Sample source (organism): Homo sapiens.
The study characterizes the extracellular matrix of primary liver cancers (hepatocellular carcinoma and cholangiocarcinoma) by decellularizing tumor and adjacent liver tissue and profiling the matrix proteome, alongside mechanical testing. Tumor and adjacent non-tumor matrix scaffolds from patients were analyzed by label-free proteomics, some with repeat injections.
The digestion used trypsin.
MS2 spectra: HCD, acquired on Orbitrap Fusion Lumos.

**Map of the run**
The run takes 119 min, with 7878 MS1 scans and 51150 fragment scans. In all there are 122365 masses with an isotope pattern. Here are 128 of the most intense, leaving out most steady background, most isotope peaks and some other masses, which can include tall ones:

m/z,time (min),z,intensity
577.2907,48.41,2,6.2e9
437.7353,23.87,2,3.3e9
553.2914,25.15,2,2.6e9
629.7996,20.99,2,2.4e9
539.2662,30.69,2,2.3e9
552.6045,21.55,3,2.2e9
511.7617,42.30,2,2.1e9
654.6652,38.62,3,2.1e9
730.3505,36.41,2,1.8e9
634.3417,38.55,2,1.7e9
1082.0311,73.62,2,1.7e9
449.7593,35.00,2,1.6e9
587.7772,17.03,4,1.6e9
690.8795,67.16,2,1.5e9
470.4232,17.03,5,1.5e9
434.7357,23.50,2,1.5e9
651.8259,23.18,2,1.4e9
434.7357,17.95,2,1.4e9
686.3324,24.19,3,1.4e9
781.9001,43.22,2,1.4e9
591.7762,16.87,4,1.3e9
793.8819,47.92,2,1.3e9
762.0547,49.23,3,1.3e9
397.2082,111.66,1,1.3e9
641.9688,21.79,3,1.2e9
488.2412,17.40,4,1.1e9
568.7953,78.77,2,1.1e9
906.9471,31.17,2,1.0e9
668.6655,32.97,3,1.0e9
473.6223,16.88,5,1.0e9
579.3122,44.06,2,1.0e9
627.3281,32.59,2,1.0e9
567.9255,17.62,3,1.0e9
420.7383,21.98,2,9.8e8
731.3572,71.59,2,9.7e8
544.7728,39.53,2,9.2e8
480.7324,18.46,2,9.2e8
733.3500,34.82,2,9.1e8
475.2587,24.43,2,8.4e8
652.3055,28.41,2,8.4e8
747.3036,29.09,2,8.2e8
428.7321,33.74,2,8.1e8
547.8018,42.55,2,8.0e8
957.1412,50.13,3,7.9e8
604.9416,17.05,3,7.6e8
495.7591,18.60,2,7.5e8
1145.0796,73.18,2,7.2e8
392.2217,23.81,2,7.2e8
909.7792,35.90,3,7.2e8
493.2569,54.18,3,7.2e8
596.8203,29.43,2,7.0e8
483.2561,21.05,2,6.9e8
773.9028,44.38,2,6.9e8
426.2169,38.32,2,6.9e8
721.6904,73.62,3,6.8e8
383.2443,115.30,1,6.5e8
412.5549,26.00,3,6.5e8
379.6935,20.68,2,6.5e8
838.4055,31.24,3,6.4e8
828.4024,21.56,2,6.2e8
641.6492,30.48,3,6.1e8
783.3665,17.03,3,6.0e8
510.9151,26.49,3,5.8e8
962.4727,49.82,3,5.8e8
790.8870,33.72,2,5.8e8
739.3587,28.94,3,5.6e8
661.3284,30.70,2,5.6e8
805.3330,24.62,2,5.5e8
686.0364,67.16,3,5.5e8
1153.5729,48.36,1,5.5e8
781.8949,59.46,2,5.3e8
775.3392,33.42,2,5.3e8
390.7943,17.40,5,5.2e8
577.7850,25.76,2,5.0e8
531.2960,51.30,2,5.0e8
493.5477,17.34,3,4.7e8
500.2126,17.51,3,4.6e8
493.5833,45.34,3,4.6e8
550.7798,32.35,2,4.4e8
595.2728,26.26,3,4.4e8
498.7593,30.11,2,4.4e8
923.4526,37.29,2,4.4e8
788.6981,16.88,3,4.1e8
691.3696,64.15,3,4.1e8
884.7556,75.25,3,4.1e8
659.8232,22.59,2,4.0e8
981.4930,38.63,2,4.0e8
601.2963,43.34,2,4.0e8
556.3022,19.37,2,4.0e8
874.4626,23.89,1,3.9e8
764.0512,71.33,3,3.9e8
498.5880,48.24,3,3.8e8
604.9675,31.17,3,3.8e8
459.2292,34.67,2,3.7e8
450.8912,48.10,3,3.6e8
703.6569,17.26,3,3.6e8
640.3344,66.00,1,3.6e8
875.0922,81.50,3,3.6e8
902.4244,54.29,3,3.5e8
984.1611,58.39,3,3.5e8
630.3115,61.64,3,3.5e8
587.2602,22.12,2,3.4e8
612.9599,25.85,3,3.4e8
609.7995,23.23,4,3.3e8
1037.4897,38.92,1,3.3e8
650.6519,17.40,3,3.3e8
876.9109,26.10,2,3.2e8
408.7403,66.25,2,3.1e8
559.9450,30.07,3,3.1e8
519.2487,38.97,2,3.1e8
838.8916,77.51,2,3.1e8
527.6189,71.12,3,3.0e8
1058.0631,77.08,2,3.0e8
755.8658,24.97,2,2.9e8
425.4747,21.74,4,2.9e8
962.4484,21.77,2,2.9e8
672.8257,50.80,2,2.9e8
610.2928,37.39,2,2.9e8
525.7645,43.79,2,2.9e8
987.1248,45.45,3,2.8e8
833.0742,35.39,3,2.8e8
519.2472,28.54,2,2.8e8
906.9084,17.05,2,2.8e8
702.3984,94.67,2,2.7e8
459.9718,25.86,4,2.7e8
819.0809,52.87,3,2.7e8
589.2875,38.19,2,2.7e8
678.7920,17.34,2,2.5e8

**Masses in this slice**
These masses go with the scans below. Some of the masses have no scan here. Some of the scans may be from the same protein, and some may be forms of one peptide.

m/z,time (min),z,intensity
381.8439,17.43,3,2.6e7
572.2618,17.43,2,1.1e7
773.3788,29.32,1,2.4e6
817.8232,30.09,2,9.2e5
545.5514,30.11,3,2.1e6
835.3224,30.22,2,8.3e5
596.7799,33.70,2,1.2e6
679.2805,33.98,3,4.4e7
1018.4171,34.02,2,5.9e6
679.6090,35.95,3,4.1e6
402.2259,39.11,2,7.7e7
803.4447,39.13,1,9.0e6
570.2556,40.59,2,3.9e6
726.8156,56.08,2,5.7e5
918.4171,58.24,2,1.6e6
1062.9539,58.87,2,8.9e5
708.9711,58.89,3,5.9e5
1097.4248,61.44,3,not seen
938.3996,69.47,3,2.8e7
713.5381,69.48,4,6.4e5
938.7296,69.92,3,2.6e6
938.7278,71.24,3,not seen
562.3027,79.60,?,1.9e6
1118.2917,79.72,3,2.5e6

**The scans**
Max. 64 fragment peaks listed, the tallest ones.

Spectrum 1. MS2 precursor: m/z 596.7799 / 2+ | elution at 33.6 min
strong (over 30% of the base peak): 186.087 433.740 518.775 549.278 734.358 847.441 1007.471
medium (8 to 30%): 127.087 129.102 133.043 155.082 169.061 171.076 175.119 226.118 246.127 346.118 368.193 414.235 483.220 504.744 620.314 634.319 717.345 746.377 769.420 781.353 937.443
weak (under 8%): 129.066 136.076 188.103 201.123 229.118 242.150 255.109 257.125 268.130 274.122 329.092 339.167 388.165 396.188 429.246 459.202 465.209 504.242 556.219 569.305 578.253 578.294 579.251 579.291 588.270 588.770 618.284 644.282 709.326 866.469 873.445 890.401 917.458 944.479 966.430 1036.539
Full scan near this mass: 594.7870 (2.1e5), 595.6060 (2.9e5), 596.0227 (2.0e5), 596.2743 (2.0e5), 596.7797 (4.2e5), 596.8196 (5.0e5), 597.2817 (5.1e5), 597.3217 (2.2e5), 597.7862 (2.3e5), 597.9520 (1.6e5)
First choice: GQC[Carbamidomethyl]LNAPGGYR 99%
Peak identities: 127.087 -> int. PG-CO, 133.043 -> Imm-C(cam), 136.076 -> Imm-Y, 155.082 -> int. PG, 169.061 -> b2-NH3, 175.119 -> y1, 186.087 -> b2, 226.118 -> int. APG, 246.127 -> int. C[Carbamidomethyl]L-CO, 274.122 -> int. C[Carbamidomethyl]L, 329.092 -> b3-NH3, 346.118 -> b3, 388.165 -> int. C[Carbamidomethyl]LN, 459.202 -> b4, 504.242 -> y9++, 549.278 -> y5, 556.219 -> b5-NH3, 588.270 -> p-NH3++, 588.770 -> p-NH3++ iso1, 620.314 -> y6, 644.282 -> b6, 734.358 -> y7, 847.441 -> y8, 1007.471 -> y9

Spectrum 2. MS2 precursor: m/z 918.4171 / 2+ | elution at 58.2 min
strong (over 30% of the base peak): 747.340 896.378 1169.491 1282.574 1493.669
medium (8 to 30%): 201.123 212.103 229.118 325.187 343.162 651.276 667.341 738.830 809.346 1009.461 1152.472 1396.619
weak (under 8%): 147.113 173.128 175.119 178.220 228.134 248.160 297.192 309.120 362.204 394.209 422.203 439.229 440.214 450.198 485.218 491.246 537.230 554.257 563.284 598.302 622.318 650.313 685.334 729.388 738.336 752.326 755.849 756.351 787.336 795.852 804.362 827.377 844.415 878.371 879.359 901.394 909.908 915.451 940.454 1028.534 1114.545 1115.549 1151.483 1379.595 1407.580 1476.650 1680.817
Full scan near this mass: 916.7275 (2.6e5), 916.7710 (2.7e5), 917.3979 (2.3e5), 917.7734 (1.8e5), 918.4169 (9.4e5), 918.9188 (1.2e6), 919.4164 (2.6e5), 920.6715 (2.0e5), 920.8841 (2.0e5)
First choice: DLNPNIC[Carbamidomethyl]LSGTC[Carbamidomethyl]ENTK 99%
Peak identities: 147.113 -> y1, 201.123 -> a2, 212.103 -> int. NP, 228.134 -> int. LN, 229.118 -> b2, 248.160 -> y2, 325.187 -> int. LNP, 343.162 -> b3, 362.204 -> y3, 422.203 -> b4-H2O, 439.229 -> int. LNPN, 440.214 -> b4, 485.218 -> int. PNIC[Carbamidomethyl], 491.246 -> y4, 537.230 -> b5-NH3, 554.257 -> b5, 598.302 -> int. PNIC[Carbamidomethyl]L, 650.313 -> b6-NH3, 651.276 -> y5, 667.341 -> b6, 685.334 -> int. PNIC[Carbamidomethyl]LS, 738.336 -> y13-H2O++, 738.830 -> y13-NH3++, 747.340 -> y13++, 752.326 -> y6, 795.852 -> y14-NH3++, 804.362 -> y14++, 809.346 -> y7, 827.377 -> b7, 878.371 -> y8-H2O, 879.359 -> y8-NH3, 896.378 -> y8, 909.908 -> p-NH3++, 940.454 -> b8, 1009.461 -> y9, 1151.483 -> y10-H2O, 1152.472 -> y10-NH3, 1169.491 -> y10, 1282.574 -> y11, 1379.595 -> y12-NH3, 1396.619 -> y12, 1476.650 -> y13-NH3, 1493.669 -> y13

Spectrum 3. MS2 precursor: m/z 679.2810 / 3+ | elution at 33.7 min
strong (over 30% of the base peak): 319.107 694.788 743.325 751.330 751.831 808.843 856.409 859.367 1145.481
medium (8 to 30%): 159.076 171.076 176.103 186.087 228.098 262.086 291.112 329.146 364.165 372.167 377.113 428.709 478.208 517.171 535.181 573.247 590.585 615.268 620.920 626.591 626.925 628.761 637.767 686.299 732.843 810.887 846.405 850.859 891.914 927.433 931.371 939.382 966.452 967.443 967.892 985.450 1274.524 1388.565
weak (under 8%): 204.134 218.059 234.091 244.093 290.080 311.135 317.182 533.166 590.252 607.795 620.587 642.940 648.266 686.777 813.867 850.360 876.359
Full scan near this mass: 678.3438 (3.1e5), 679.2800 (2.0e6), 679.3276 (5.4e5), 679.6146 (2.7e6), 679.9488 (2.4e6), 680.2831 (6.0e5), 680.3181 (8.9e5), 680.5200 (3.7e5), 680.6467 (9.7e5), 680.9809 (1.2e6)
First choice: TGC[Carbamidomethyl]TDINEC[Carbamidomethyl]EIGAHNC[Carbamidomethyl]GK 99%
Peak identities: 159.076 -> b2, 204.134 -> y2, 218.059 -> int. GC[Carbamidomethyl], 234.091 -> int. C[Carbamidomethyl]T-CO, 244.093 -> int. NE, 262.086 -> int. C[Carbamidomethyl]T, 290.080 -> int. EC[Carbamidomethyl], 291.112 -> a3, 319.107 -> b3, 364.165 -> y3, 372.167 -> y7++, 377.113 -> int. C[Carbamidomethyl]TD, 428.709 -> y8++, 478.208 -> y4, 517.171 -> b5-H2O, 533.166 -> int. NEC[Carbamidomethyl]E, 535.181 -> b5, 573.247 -> y10++, 615.268 -> y5, 626.591 -> y16+++, 626.925 -> y16+++ iso1, 628.761 -> y11-H2O++, 637.767 -> y11++, 648.266 -> b6, 686.299 -> y6, 694.788 -> y12++, 743.325 -> y7, 751.330 -> y13++, 751.831 -> y13++ iso1, 808.843 -> y14++, 850.360 -> y15-H2O++, 850.859 -> y15-NH3++, 856.409 -> y8, 859.367 -> y15++, 939.382 -> y16++, 967.443 -> y9-H2O, 967.892 -> y17++, 985.450 -> y9, 1145.481 -> y10, 1274.524 -> y11, 1388.565 -> y12

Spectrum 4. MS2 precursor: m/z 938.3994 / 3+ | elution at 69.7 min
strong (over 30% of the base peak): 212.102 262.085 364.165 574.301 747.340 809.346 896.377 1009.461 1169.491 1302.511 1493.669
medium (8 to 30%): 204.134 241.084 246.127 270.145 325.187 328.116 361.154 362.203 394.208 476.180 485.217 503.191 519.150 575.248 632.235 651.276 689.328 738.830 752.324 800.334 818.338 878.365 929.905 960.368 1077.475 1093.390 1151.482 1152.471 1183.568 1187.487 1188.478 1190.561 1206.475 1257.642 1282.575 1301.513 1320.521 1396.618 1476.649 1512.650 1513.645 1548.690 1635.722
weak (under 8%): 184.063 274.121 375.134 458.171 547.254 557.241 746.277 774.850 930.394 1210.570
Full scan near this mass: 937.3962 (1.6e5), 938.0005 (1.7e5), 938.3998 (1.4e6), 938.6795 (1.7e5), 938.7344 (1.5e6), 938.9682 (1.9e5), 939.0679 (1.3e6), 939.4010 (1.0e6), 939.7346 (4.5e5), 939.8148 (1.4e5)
Relative to scan 2, the neutral mass is about 977.36 Da heavier. Recurring here: scan 2's y7, y8, y9, y10, y11, y12, y13 and y13++. Moved by the same mass: that scan's b2 to 1206.475 (b10 here), b3 to 1320.521 (b11 here).
First choice: TC[Carbamidomethyl]VDVNEC[Carbamidomethyl]DLNPNIC[Carbamidomethyl]LSGTC[Carbamidomethyl]ENTK 99%
Peak identities: 212.102 -> int. NP, 246.127 -> y4++, 262.085 -> b2, 274.121 -> int. IC[Carbamidomethyl], 325.187 -> int. LNP, 361.154 -> b3, 362.203 -> y3, 375.134 -> int. C[Carbamidomethyl]VD, 458.171 -> b4-H2O, 476.180 -> b4, 485.217 -> int. PNIC[Carbamidomethyl], 503.191 -> int. VNEC[Carbamidomethyl], 519.150 -> int. NEC[Carbamidomethyl]D, 547.254 -> a5, 557.241 -> b5-H2O, 575.248 -> b5, 651.276 -> y5, 738.830 -> y13-NH3++, 747.340 -> y13++, 752.324 -> y6, 809.346 -> y7, 818.338 -> b7, 878.365 -> y8-H2O, 896.377 -> y8, 1009.461 -> y9, 1093.390 -> b9, 1151.482 -> y10-H2O, 1152.471 -> y10-NH3, 1169.491 -> y10, 1206.475 -> b10, 1282.575 -> y11, 1302.511 -> b11-H2O, 1320.521 -> b11, 1396.618 -> y12, 1476.649 -> y13-NH3, 1493.669 -> y13

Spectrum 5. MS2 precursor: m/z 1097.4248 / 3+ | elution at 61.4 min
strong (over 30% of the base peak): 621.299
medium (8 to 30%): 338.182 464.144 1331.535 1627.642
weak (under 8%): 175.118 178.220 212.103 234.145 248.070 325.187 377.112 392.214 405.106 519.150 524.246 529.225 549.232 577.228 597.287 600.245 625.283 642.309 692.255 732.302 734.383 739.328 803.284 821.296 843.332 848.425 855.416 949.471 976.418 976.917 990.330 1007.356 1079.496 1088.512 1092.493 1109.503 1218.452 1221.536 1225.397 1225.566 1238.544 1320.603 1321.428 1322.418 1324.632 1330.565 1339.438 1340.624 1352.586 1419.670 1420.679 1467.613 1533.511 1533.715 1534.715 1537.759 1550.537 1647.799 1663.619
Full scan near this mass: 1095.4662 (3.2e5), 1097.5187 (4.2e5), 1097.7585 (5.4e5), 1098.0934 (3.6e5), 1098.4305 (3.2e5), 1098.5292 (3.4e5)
First choice: SC[Carbamidomethyl]TDIDEC[Carbamidomethyl]EDNPNIC[Carbamidomethyl]DGGQ[Deamidated]C[Carbamidomethyl]TNIPGEYR 99%
Peak identities: 175.118 -> y1, 212.103 -> int. NP, 248.070 -> b2, 325.187 -> int. PNI, 338.182 -> y2, 377.112 -> int. C[Carbamidomethyl]TD, 405.106 -> int. DEC[Carbamidomethyl], 464.144 -> b4, 519.150 -> int. C[Carbamidomethyl]EDN, 524.246 -> y4, 549.232 -> a5, 577.228 -> b5, 600.245 -> int. PNIC[Carbamidomethyl]D, 621.299 -> y5, 692.255 -> b6, 734.383 -> y6, 803.284 -> b7-H2O, 821.296 -> b7, 848.425 -> y7, 949.471 -> y8, 976.418 -> y17++, 976.917 -> y17++ iso1, 1109.503 -> y9, 1225.397 -> b10, 1238.544 -> y10, 1321.428 -> b11-H2O, 1322.418 -> b11-NH3, 1339.438 -> b11, 1352.586 -> y12, 1467.613 -> y13, 1533.511 -> b13-NH3, 1550.537 -> b13, 1627.642 -> y14, 1663.619 -> b14

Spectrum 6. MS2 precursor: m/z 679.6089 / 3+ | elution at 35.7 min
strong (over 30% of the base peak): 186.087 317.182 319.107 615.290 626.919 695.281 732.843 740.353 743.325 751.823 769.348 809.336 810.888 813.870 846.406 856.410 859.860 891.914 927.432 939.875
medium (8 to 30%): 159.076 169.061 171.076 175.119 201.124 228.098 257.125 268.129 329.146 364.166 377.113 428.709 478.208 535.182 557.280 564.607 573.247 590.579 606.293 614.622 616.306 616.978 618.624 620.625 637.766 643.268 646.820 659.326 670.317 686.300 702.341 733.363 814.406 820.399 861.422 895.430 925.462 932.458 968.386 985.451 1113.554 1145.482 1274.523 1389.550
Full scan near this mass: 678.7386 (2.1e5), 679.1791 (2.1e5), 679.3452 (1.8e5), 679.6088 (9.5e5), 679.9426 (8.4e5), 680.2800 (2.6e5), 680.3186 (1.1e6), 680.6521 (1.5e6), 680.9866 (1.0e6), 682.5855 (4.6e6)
Against scan 3, this peptide measures about 0.98 Da heavier. Shared peaks include scan 3's y7, y8, y8++, y9, y10, y10++, y11 and y11++. Shifted by that mass, divided by the ion's charge: that scan's y12 to 1389.550, y12++ to 695.281, y13++ to 751.823, y14++ to 809.336, y15++ to 859.860.
First choice: TGC[Carbamidomethyl]TDIN[Deamidated]EC[Carbamidomethyl]EIGAHNC[Carbamidomethyl]GK 99%
Peak identities: 159.076 -> b2, 319.107 -> b3, 364.166 -> y3, 377.113 -> int. C[Carbamidomethyl]TD, 428.709 -> y8++, 478.208 -> y4, 535.182 -> b5, 573.247 -> y10++, 626.919 -> y16+++, 637.766 -> y11++, 686.300 -> y6, 695.281 -> y12++, 743.325 -> y7, 751.823 -> y13++, 809.336 -> y14++, 856.410 -> y8, 859.860 -> y15++, 939.875 -> y16++, 968.386 -> y17++, 985.451 -> y9, 1145.482 -> y10, 1274.523 -> y11, 1389.550 -> y12

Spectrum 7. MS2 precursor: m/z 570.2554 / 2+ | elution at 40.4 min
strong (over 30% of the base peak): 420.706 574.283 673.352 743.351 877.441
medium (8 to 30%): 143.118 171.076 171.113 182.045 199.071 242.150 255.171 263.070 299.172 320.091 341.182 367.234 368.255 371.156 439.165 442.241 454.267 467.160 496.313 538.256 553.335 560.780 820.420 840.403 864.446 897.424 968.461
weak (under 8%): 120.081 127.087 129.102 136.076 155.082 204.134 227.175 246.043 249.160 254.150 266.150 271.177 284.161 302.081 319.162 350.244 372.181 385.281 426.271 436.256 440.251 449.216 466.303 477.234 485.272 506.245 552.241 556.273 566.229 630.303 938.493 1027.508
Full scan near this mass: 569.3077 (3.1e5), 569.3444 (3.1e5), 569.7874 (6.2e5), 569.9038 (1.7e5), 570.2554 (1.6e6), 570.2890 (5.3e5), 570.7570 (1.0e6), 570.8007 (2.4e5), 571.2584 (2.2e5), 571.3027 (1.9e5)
First choice: DM[Oxidation]GFVPSADGK 99%
Peak identities: 120.081 -> Imm-F, 129.102 -> y1-H2O, 199.071 -> b2-CH4SO, 204.134 -> y2, 263.070 -> b2, 266.150 -> int. VPS-H2O, 284.161 -> int. VPS, 302.081 -> b3-H2O, 319.162 -> y3, 320.091 -> b3, 371.156 -> int. PSAD, 439.165 -> a4, 467.160 -> b4, 477.234 -> y5, 538.256 -> p-CH4SO++, 556.273 -> y6-H2O, 566.229 -> b5, 574.283 -> y6, 673.352 -> y7, 820.420 -> y8, 877.441 -> y9

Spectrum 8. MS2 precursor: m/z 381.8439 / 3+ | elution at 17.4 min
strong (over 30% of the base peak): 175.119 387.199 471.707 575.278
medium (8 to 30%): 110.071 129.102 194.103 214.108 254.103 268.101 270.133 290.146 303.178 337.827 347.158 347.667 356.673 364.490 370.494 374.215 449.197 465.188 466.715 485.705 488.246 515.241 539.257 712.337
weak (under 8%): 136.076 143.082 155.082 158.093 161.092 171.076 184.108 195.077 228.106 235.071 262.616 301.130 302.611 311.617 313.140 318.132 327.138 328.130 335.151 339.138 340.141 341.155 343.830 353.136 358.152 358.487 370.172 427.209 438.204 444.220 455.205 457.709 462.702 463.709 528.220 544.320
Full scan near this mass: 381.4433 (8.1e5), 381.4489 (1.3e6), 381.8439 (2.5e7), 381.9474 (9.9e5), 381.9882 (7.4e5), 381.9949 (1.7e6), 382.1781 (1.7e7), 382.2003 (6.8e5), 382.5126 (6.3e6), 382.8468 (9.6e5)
First choice: NPGYHSTPDR 99%
Peak identities: 110.071 -> Imm-H, 136.076 -> Imm-Y, 155.082 -> int. PG, 158.093 -> y1-NH3, 175.119 -> y1, 184.108 -> a2, 194.103 -> y3++, 195.077 -> b2-NH3, 290.146 -> y2, 301.130 -> int. YH, 343.830 -> y9+++, 347.667 -> y6-H2O++, 356.673 -> y6++, 358.152 -> int. GYH, 370.172 -> y3-NH3, 387.199 -> y3, 438.204 -> y7++, 455.205 -> int. PGYH, 457.709 -> y8-H2O++, 466.715 -> y8++, 488.246 -> y4, 515.241 -> y9++, 575.278 -> y5, 712.337 -> y6

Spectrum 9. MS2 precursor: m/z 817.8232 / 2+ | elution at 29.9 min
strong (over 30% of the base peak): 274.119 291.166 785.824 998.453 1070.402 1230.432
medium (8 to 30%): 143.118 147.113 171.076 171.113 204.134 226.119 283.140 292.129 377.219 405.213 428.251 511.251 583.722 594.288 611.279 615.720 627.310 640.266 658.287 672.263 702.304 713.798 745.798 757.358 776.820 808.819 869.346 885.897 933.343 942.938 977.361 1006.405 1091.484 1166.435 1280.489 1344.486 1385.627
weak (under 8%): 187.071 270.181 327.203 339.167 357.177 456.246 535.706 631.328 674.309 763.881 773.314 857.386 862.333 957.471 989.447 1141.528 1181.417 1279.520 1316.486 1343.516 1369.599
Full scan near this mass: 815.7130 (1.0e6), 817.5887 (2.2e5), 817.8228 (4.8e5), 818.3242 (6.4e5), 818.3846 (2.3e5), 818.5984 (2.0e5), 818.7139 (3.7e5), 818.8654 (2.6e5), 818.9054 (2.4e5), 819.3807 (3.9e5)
First choice: GSFIC[Carbamidomethyl]HC[Carbamidomethyl]DM[Oxidation]GYSGK 99%
Peak identities: 147.113 -> y1, 204.134 -> y2, 274.119 -> b3-H2O, 291.166 -> y3, 292.129 -> b3, 377.219 -> a4, 405.213 -> b4, 511.251 -> y5, 535.706 -> y9++, 583.722 -> y10-CH4SO++, 594.288 -> y6-CH4SO, 615.720 -> y10++, 640.266 -> y11-CH4SO++, 658.287 -> y6, 672.263 -> y11++, 674.309 -> a6, 702.304 -> b6, 713.798 -> y12-CH4SO++, 745.798 -> y12++, 773.314 -> y7, 785.824 -> p-CH4SO++, 808.819 -> p-H2O++, 862.333 -> b7, 869.346 -> y8-CH4SO, 933.343 -> y8, 977.361 -> b8, 1006.405 -> y9-CH4SO, 1070.402 -> y9, 1166.435 -> y10-CH4SO, 1181.417 -> b10, 1230.432 -> y10, 1279.520 -> y11-CH4SO, 1280.489 -> b11-CH4SO, 1316.486 -> a11, 1343.516 -> y11, 1344.486 -> b11

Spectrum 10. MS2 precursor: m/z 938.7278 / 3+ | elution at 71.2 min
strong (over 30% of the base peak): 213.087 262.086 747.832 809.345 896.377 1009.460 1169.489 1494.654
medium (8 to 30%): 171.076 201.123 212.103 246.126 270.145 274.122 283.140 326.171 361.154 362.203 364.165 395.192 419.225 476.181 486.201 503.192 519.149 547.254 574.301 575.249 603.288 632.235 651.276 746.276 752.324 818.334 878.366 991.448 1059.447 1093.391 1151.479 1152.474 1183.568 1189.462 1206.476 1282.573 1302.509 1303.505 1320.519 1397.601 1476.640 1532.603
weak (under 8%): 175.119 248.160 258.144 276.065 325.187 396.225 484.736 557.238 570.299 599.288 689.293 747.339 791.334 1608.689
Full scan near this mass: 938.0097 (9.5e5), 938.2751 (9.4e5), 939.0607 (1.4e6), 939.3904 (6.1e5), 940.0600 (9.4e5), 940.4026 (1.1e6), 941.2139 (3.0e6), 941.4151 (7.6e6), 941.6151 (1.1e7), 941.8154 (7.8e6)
Against scan 4, this peptide measures about 0.99 Da heavier. Recurring here: scan 4's y4++, y5, y6, y7, y8, y9, y10 and y11. Shifted by that mass, divided by the ion's charge: that scan's y12 to 1397.601, y13 to 1494.654, y13++ to 747.832.
First choice: TC[Carbamidomethyl]VDVNEC[Carbamidomethyl]DLNPN[Deamidated]IC[Carbamidomethyl]LSGTC[Carbamidomethyl]ENTK 99%
Peak identities: 201.123 -> int. LS, 212.103 -> int. NP, 213.087 -> int. PN[Deamidated], 246.126 -> y4++, 248.160 -> y2, 258.144 -> int. LSG, 262.086 -> b2, 274.122 -> int. IC[Carbamidomethyl], 276.065 -> int. C[Carbamidomethyl]D, 325.187 -> int. LNP, 326.171 -> int. PN[Deamidated]I, 361.154 -> b3, 362.203 -> y3, 476.181 -> b4, 486.201 -> int. PN[Deamidated]IC[Carbamidomethyl], 503.192 -> int. VNEC[Carbamidomethyl], 519.149 -> int. NEC[Carbamidomethyl]D, 547.254 -> a5, 557.238 -> b5-H2O, 575.249 -> b5, 599.288 -> int. PN[Deamidated]IC[Carbamidomethyl]L, 651.276 -> y5, 689.293 -> b6, 747.832 -> y13++, 752.324 -> y6, 791.334 -> y7-H2O, 809.345 -> y7, 818.334 -> b7, 878.366 -> y8-H2O, 896.377 -> y8, 991.448 -> y9-H2O, 1009.460 -> y9, 1093.391 -> b9, 1151.479 -> y10-H2O, 1152.474 -> y10-NH3, 1169.489 -> y10, 1206.476 -> b10, 1282.573 -> y11, 1302.509 -> b11-H2O, 1303.505 -> b11-H2O iso1, 1320.519 -> b11, 1397.601 -> y12, 1476.640 -> y13-H2O, 1494.654 -> y13, 1532.603 -> b13, 1608.689 -> y14

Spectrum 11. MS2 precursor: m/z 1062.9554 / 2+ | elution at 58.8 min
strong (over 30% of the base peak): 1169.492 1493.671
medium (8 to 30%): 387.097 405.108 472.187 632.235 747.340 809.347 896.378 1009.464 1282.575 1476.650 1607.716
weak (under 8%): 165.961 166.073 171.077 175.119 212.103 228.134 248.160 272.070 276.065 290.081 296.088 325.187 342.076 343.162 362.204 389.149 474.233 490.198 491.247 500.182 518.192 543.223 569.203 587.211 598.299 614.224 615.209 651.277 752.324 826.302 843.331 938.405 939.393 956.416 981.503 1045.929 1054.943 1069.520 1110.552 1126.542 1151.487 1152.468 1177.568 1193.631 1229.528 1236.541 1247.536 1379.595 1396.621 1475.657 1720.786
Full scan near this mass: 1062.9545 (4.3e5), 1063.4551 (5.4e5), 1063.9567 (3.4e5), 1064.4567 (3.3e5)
Against scan 2, the neutral mass is about 289.08 Da heavier. Recurring here: that scan's y7, y8, y9, y10, y11, y12, y13 and y13++. Moved by the same mass: that scan's b2 to 518.192 (b4 here), b3 to 632.235 (b5 here), b5 to 843.331 (b7 here), b6 to 956.416 (b8 here), b8 to 1229.528 (b10 here).
First choice: EC[Carbamidomethyl]DLNPNIC[Carbamidomethyl]LSGTC[Carbamidomethyl]ENTK 99%
Peak identities: 212.103 -> int. NP, 228.134 -> int. LN, 248.160 -> y2, 272.070 -> b2-H2O, 276.065 -> int. C[Carbamidomethyl]D, 290.081 -> b2, 325.187 -> int. LNP, 343.162 -> int. DLN, 362.204 -> y3, 387.097 -> b3-H2O, 389.149 -> int. C[Carbamidomethyl]DL, 405.108 -> b3, 490.198 -> a4, 491.247 -> y4, 500.182 -> b4-H2O, 518.192 -> b4, 598.299 -> int. PNIC[Carbamidomethyl]L, 614.224 -> b5-H2O, 615.209 -> b5-NH3, 632.235 -> b5, 651.277 -> y5, 747.340 -> y13++, 752.324 -> y6, 809.347 -> y7, 826.302 -> b7-NH3, 843.331 -> b7, 896.378 -> y8, 938.405 -> b8-H2O, 939.393 -> b8-NH3, 956.416 -> b8, 1009.464 -> y9, 1151.487 -> y10-H2O, 1152.468 -> y10-NH3, 1169.492 -> y10, 1229.528 -> b10, 1282.575 -> y11, 1379.595 -> y12-NH3, 1396.621 -> y12, 1475.657 -> y13-H2O, 1476.650 -> y13-NH3, 1493.671 -> y13, 1607.716 -> y14, 1720.786 -> y15

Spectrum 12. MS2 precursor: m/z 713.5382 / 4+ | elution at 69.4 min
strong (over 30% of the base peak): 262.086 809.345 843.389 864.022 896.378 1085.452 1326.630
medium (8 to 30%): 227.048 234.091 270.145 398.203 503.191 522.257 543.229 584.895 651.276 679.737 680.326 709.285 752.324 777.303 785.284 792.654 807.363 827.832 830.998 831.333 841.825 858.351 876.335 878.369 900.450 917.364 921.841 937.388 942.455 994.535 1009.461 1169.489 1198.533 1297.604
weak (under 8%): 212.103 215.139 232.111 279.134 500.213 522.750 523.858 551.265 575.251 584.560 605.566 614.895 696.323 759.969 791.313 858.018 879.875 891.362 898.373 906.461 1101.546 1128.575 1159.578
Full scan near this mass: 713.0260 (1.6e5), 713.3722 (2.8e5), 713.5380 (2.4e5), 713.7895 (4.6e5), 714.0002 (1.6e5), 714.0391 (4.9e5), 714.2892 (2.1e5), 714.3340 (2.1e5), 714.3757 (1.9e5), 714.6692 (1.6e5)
First choice: TC[Carbamidomethyl]VDVNEC[Carbamidomethyl]DLNPNIC[Carbamidomethyl]LSGTC[Carbamidomethyl]ENTK and a calcium ion in place of two protons (+37.947 Da), position not fixed by the fragments 40%; or another sequence or form 60%
Peak identities: 234.091 -> a2, 262.086 -> b2, 503.191 -> int. VNEC[Carbamidomethyl], 575.251 -> b5, 651.276 -> y5, 709.285 -> p-NH3++++, 752.324 -> y6, 809.345 -> y7, 878.369 -> y8-H2O, 896.378 -> y8, 937.388 -> y16++, 1009.461 -> y9, 1169.489 -> y10

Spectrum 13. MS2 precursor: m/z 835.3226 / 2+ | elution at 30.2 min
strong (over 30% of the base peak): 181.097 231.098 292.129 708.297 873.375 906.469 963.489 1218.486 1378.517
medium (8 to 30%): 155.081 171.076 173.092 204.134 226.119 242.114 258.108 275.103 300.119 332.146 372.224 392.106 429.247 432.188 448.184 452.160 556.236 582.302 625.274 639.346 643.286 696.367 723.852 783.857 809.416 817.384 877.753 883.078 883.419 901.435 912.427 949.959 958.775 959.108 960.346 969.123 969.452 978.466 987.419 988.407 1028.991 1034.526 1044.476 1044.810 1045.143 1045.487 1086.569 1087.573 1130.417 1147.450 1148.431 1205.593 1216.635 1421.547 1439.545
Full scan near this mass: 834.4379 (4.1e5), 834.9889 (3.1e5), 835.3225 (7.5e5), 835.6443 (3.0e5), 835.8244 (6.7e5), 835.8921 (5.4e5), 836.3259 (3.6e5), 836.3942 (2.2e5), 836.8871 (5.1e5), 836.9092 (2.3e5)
First choice: YQC[Carbamidomethyl]AC[Carbamidomethyl]NPGYHSTPD 99%
Peak identities: 231.098 -> y2, 275.103 -> b2-NH3, 292.129 -> b2, 332.146 -> y3, 392.106 -> int. C[Carbamidomethyl]AC[Carbamidomethyl], 432.188 -> int. NPGY, 452.160 -> b3, 556.236 -> y5, 643.286 -> int. PGYHST, 873.375 -> y8, 987.419 -> y9, 1130.417 -> y10-NH3, 1147.450 -> y10, 1218.486 -> y11, 1378.517 -> y12, 1421.547 -> b12-H2O, 1439.545 -> b12

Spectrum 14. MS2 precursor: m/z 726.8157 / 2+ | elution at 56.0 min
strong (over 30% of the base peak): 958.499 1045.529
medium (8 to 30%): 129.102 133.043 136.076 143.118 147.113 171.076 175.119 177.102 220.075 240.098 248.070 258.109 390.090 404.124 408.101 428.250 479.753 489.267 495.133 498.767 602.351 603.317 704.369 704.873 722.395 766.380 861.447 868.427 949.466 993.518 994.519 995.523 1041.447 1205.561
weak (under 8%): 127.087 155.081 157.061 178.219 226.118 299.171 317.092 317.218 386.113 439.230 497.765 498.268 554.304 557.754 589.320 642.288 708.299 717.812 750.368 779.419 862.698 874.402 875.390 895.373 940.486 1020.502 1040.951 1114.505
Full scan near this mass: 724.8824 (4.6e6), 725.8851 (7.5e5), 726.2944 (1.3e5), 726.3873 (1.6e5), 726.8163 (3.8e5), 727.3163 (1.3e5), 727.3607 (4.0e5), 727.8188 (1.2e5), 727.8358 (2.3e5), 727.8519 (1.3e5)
First choice: C[Carbamidomethyl]SC[Carbamidomethyl]SP[Oxidation]GWIGDGIK 40%; or C[Carbamidomethyl]SC[Carbamidomethyl]SPGW[Oxidation]IGDGIK 35%; or another sequence or form 25%
These differ only in where the modification sits.
Peak identities, assuming the first: 129.102 -> y1-H2O, 133.043 -> a1, 147.113 -> y1, 171.076 -> int. P[Oxidation]G, 220.075 -> a2, 240.098 -> int. SP[Oxidation]G-H2O, 248.070 -> b2, 258.109 -> int. SP[Oxidation]G, 317.218 -> y3, 390.090 -> b3-H2O, 408.101 -> b3, 479.753 -> y9++, 489.267 -> y5, 495.133 -> b4, 602.351 -> y6, 642.288 -> int. P[Oxidation]GWIGD, 717.812 -> p-H2O++, 940.486 -> y9-H2O, 958.499 -> y9, 1045.529 -> y10, 1205.561 -> y11

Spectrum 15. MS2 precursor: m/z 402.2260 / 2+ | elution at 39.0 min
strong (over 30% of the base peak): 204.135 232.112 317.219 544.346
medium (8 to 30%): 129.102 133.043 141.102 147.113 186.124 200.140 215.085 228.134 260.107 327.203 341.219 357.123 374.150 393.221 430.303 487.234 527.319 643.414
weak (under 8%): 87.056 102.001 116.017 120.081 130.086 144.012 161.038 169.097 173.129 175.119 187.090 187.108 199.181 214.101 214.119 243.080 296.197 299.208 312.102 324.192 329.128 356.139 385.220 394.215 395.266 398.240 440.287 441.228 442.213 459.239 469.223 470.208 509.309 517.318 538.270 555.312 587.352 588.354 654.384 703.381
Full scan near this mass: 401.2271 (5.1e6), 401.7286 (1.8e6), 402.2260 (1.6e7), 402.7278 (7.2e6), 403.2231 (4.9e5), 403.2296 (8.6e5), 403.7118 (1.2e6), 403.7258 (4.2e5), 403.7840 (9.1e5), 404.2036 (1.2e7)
First choice: C[Carbamidomethyl]VNLIGK 99%
Peak identities: 87.056 -> Imm-N, 129.102 -> y1-H2O, 130.086 -> y1-NH3, 133.043 -> a1, 147.113 -> y1, 186.124 -> y2-H2O, 187.108 -> y2-NH3, 200.140 -> int. NL-CO, 204.135 -> y2, 214.119 -> int. VN, 228.134 -> int. NL, 232.112 -> a2, 260.107 -> b2, 299.208 -> y3-H2O, 317.219 -> y3, 327.203 -> int. VNL, 341.219 -> int. NLI, 356.139 -> b3-H2O, 357.123 -> b3-NH3, 374.150 -> b3, 393.221 -> p-H2O++, 398.240 -> int. NLIG, 430.303 -> y4, 440.287 -> int. VNLI, 459.239 -> a4, 469.223 -> b4-H2O, 470.208 -> b4-NH3, 487.234 -> b4, 527.319 -> y5-NH3, 544.346 -> y5, 643.414 -> y6

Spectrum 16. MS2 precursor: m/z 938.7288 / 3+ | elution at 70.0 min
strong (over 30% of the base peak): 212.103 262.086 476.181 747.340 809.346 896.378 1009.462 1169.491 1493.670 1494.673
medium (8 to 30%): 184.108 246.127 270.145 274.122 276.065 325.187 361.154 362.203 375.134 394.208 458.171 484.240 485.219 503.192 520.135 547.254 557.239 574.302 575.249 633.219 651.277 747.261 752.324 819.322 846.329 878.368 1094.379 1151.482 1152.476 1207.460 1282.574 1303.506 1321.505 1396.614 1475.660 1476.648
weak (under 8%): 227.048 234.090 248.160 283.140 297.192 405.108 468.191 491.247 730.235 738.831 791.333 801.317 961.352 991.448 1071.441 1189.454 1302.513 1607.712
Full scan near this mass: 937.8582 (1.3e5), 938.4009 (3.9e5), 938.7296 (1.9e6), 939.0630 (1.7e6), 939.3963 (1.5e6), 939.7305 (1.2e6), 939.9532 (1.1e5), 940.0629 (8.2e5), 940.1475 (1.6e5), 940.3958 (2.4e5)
The same precursor as scan 10. A modification may sit on another residue here, which would move the fragments between the two sites. Recurring here: scan 10's y4++, y5, y6, y7, y8, y9, y10 and y11.
First choice: TC[Carbamidomethyl]VDVN[Deamidated]EC[Carbamidomethyl]DLNPNIC[Carbamidomethyl]LSGTC[Carbamidomethyl]ENTK 95%
Peak identities: 184.108 -> int. NP-CO, 212.103 -> int. NP, 234.090 -> a2, 246.127 -> y4++, 248.160 -> y2, 262.086 -> b2, 274.122 -> int. IC[Carbamidomethyl], 276.065 -> int. C[Carbamidomethyl]D, 325.187 -> int. LNP, 361.154 -> b3, 362.203 -> y3, 375.134 -> int. C[Carbamidomethyl]VD, 405.108 -> int. N[Deamidated]EC[Carbamidomethyl], 458.171 -> b4-H2O, 476.181 -> b4, 485.219 -> int. PNIC[Carbamidomethyl], 491.247 -> y4, 503.192 -> int. C[Carbamidomethyl]DLN, 520.135 -> int. N[Deamidated]EC[Carbamidomethyl]D, 547.254 -> a5, 557.239 -> b5-H2O, 575.249 -> b5, 651.277 -> y5, 738.831 -> y13-NH3++, 747.340 -> y13++, 752.324 -> y6, 791.333 -> y7-H2O, 809.346 -> y7, 819.322 -> b7, 878.368 -> y8-H2O, 896.378 -> y8, 991.448 -> y9-H2O, 1009.462 -> y9, 1094.379 -> b9, 1151.482 -> y10-H2O, 1152.476 -> y10-NH3, 1169.491 -> y10, 1189.454 -> b10-H2O, 1207.460 -> b10, 1282.574 -> y11, 1321.505 -> b11, 1396.614 -> y12, 1475.660 -> y13-H2O, 1476.648 -> y13-NH3, 1493.670 -> y13, 1494.673 -> y13 iso1, 1607.712 -> y14

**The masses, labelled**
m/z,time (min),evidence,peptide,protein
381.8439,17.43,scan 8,NPGYHSTPDR,FBN1
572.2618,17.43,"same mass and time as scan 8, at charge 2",NPGYHSTPDR,FBN1
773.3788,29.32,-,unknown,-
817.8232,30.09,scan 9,GSFIC[Carbamidomethyl]HC[Carbamidomethyl]DM[Oxidation]GYSGK,FBN1
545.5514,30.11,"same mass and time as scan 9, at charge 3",GSFIC[Carbamidomethyl]HC[Carbamidomethyl]DM[Oxidation]GYSGK,FBN1
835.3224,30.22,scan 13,YQC[Carbamidomethyl]AC[Carbamidomethyl]NPGYHSTPD,FBN1
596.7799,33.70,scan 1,GQC[Carbamidomethyl]LNAPGGYR,FBN1 (or a close relative)
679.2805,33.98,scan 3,TGC[Carbamidomethyl]TDINEC[Carbamidomethyl]EIGAHNC[Carbamidomethyl]GK,FBN1
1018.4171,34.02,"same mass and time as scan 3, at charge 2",TGC[Carbamidomethyl]TDINEC[Carbamidomethyl]EIGAHNC[Carbamidomethyl]GK,FBN1
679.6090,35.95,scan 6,TGC[Carbamidomethyl]TDIN[Deamidated]EC[Carbamidomethyl]EIGAHNC[Carbamidomethyl]GK,FBN1
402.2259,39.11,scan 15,C[Carbamidomethyl]VNLIGK,FBN1
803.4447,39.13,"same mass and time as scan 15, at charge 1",C[Carbamidomethyl]VNLIGK,FBN1
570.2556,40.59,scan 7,DM[Oxidation]GFVPSADGK,FBN1
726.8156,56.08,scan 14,C[Carbamidomethyl]SC[Carbamidomethyl]SP[Oxidation]GWIGDGIK (only a guess),"FBN1, if the peptide is right"
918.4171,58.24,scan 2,DLNPNIC[Carbamidomethyl]LSGTC[Carbamidomethyl]ENTK,FBN1
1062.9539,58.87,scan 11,EC[Carbamidomethyl]DLNPNIC[Carbamidomethyl]LSGTC[Carbamidomethyl]ENTK,FBN1
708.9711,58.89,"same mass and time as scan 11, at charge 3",EC[Carbamidomethyl]DLNPNIC[Carbamidomethyl]LSGTC[Carbamidomethyl]ENTK,FBN1
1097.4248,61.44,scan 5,SC[Carbamidomethyl]TDIDEC[Carbamidomethyl]EDNPNIC[Carbamidomethyl]DGGQ[Deamidated]C[Carbamidomethyl]TNIPGEYR,FBN1
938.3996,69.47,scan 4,TC[Carbamidomethyl]VDVNEC[Carbamidomethyl]DLNPNIC[Carbamidomethyl]LSGTC[Carbamidomethyl]ENTK,FBN1
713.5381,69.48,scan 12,"TC[Carbamidomethyl]VDVNEC[Carbamidomethyl]DLNPNIC[Carbamidomethyl]LSGTC[Carbamidomethyl]ENTK, carrying a calcium ion in place of two protons (+37.947 Da) at an undetermined site (only a guess)","FBN1, if the peptide is right"
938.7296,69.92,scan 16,TC[Carbamidomethyl]VDVN[Deamidated]EC[Carbamidomethyl]DLNPNIC[Carbamidomethyl]LSGTC[Carbamidomethyl]ENTK,FBN1
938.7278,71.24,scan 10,TC[Carbamidomethyl]VDVNEC[Carbamidomethyl]DLNPN[Deamidated]IC[Carbamidomethyl]LSGTC[Carbamidomethyl]ENTK,FBN1
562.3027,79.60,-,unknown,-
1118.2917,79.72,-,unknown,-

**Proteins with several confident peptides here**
- Scans 1, 2, 3, 4, 5, 6, 7, 8, 9, 10, 11, 13, 15 and 16: 11 peptides of Fibrillin-1 (FBN1, P35555). These scans cover residues 1171-1192, 1235-1262, 1277-1314, 1318-1335, 1418-1428 and 1432-1442 of its 2871 residues. 1 of the peptides could also come from a close relative. Scans 12 and 14 may belong here too.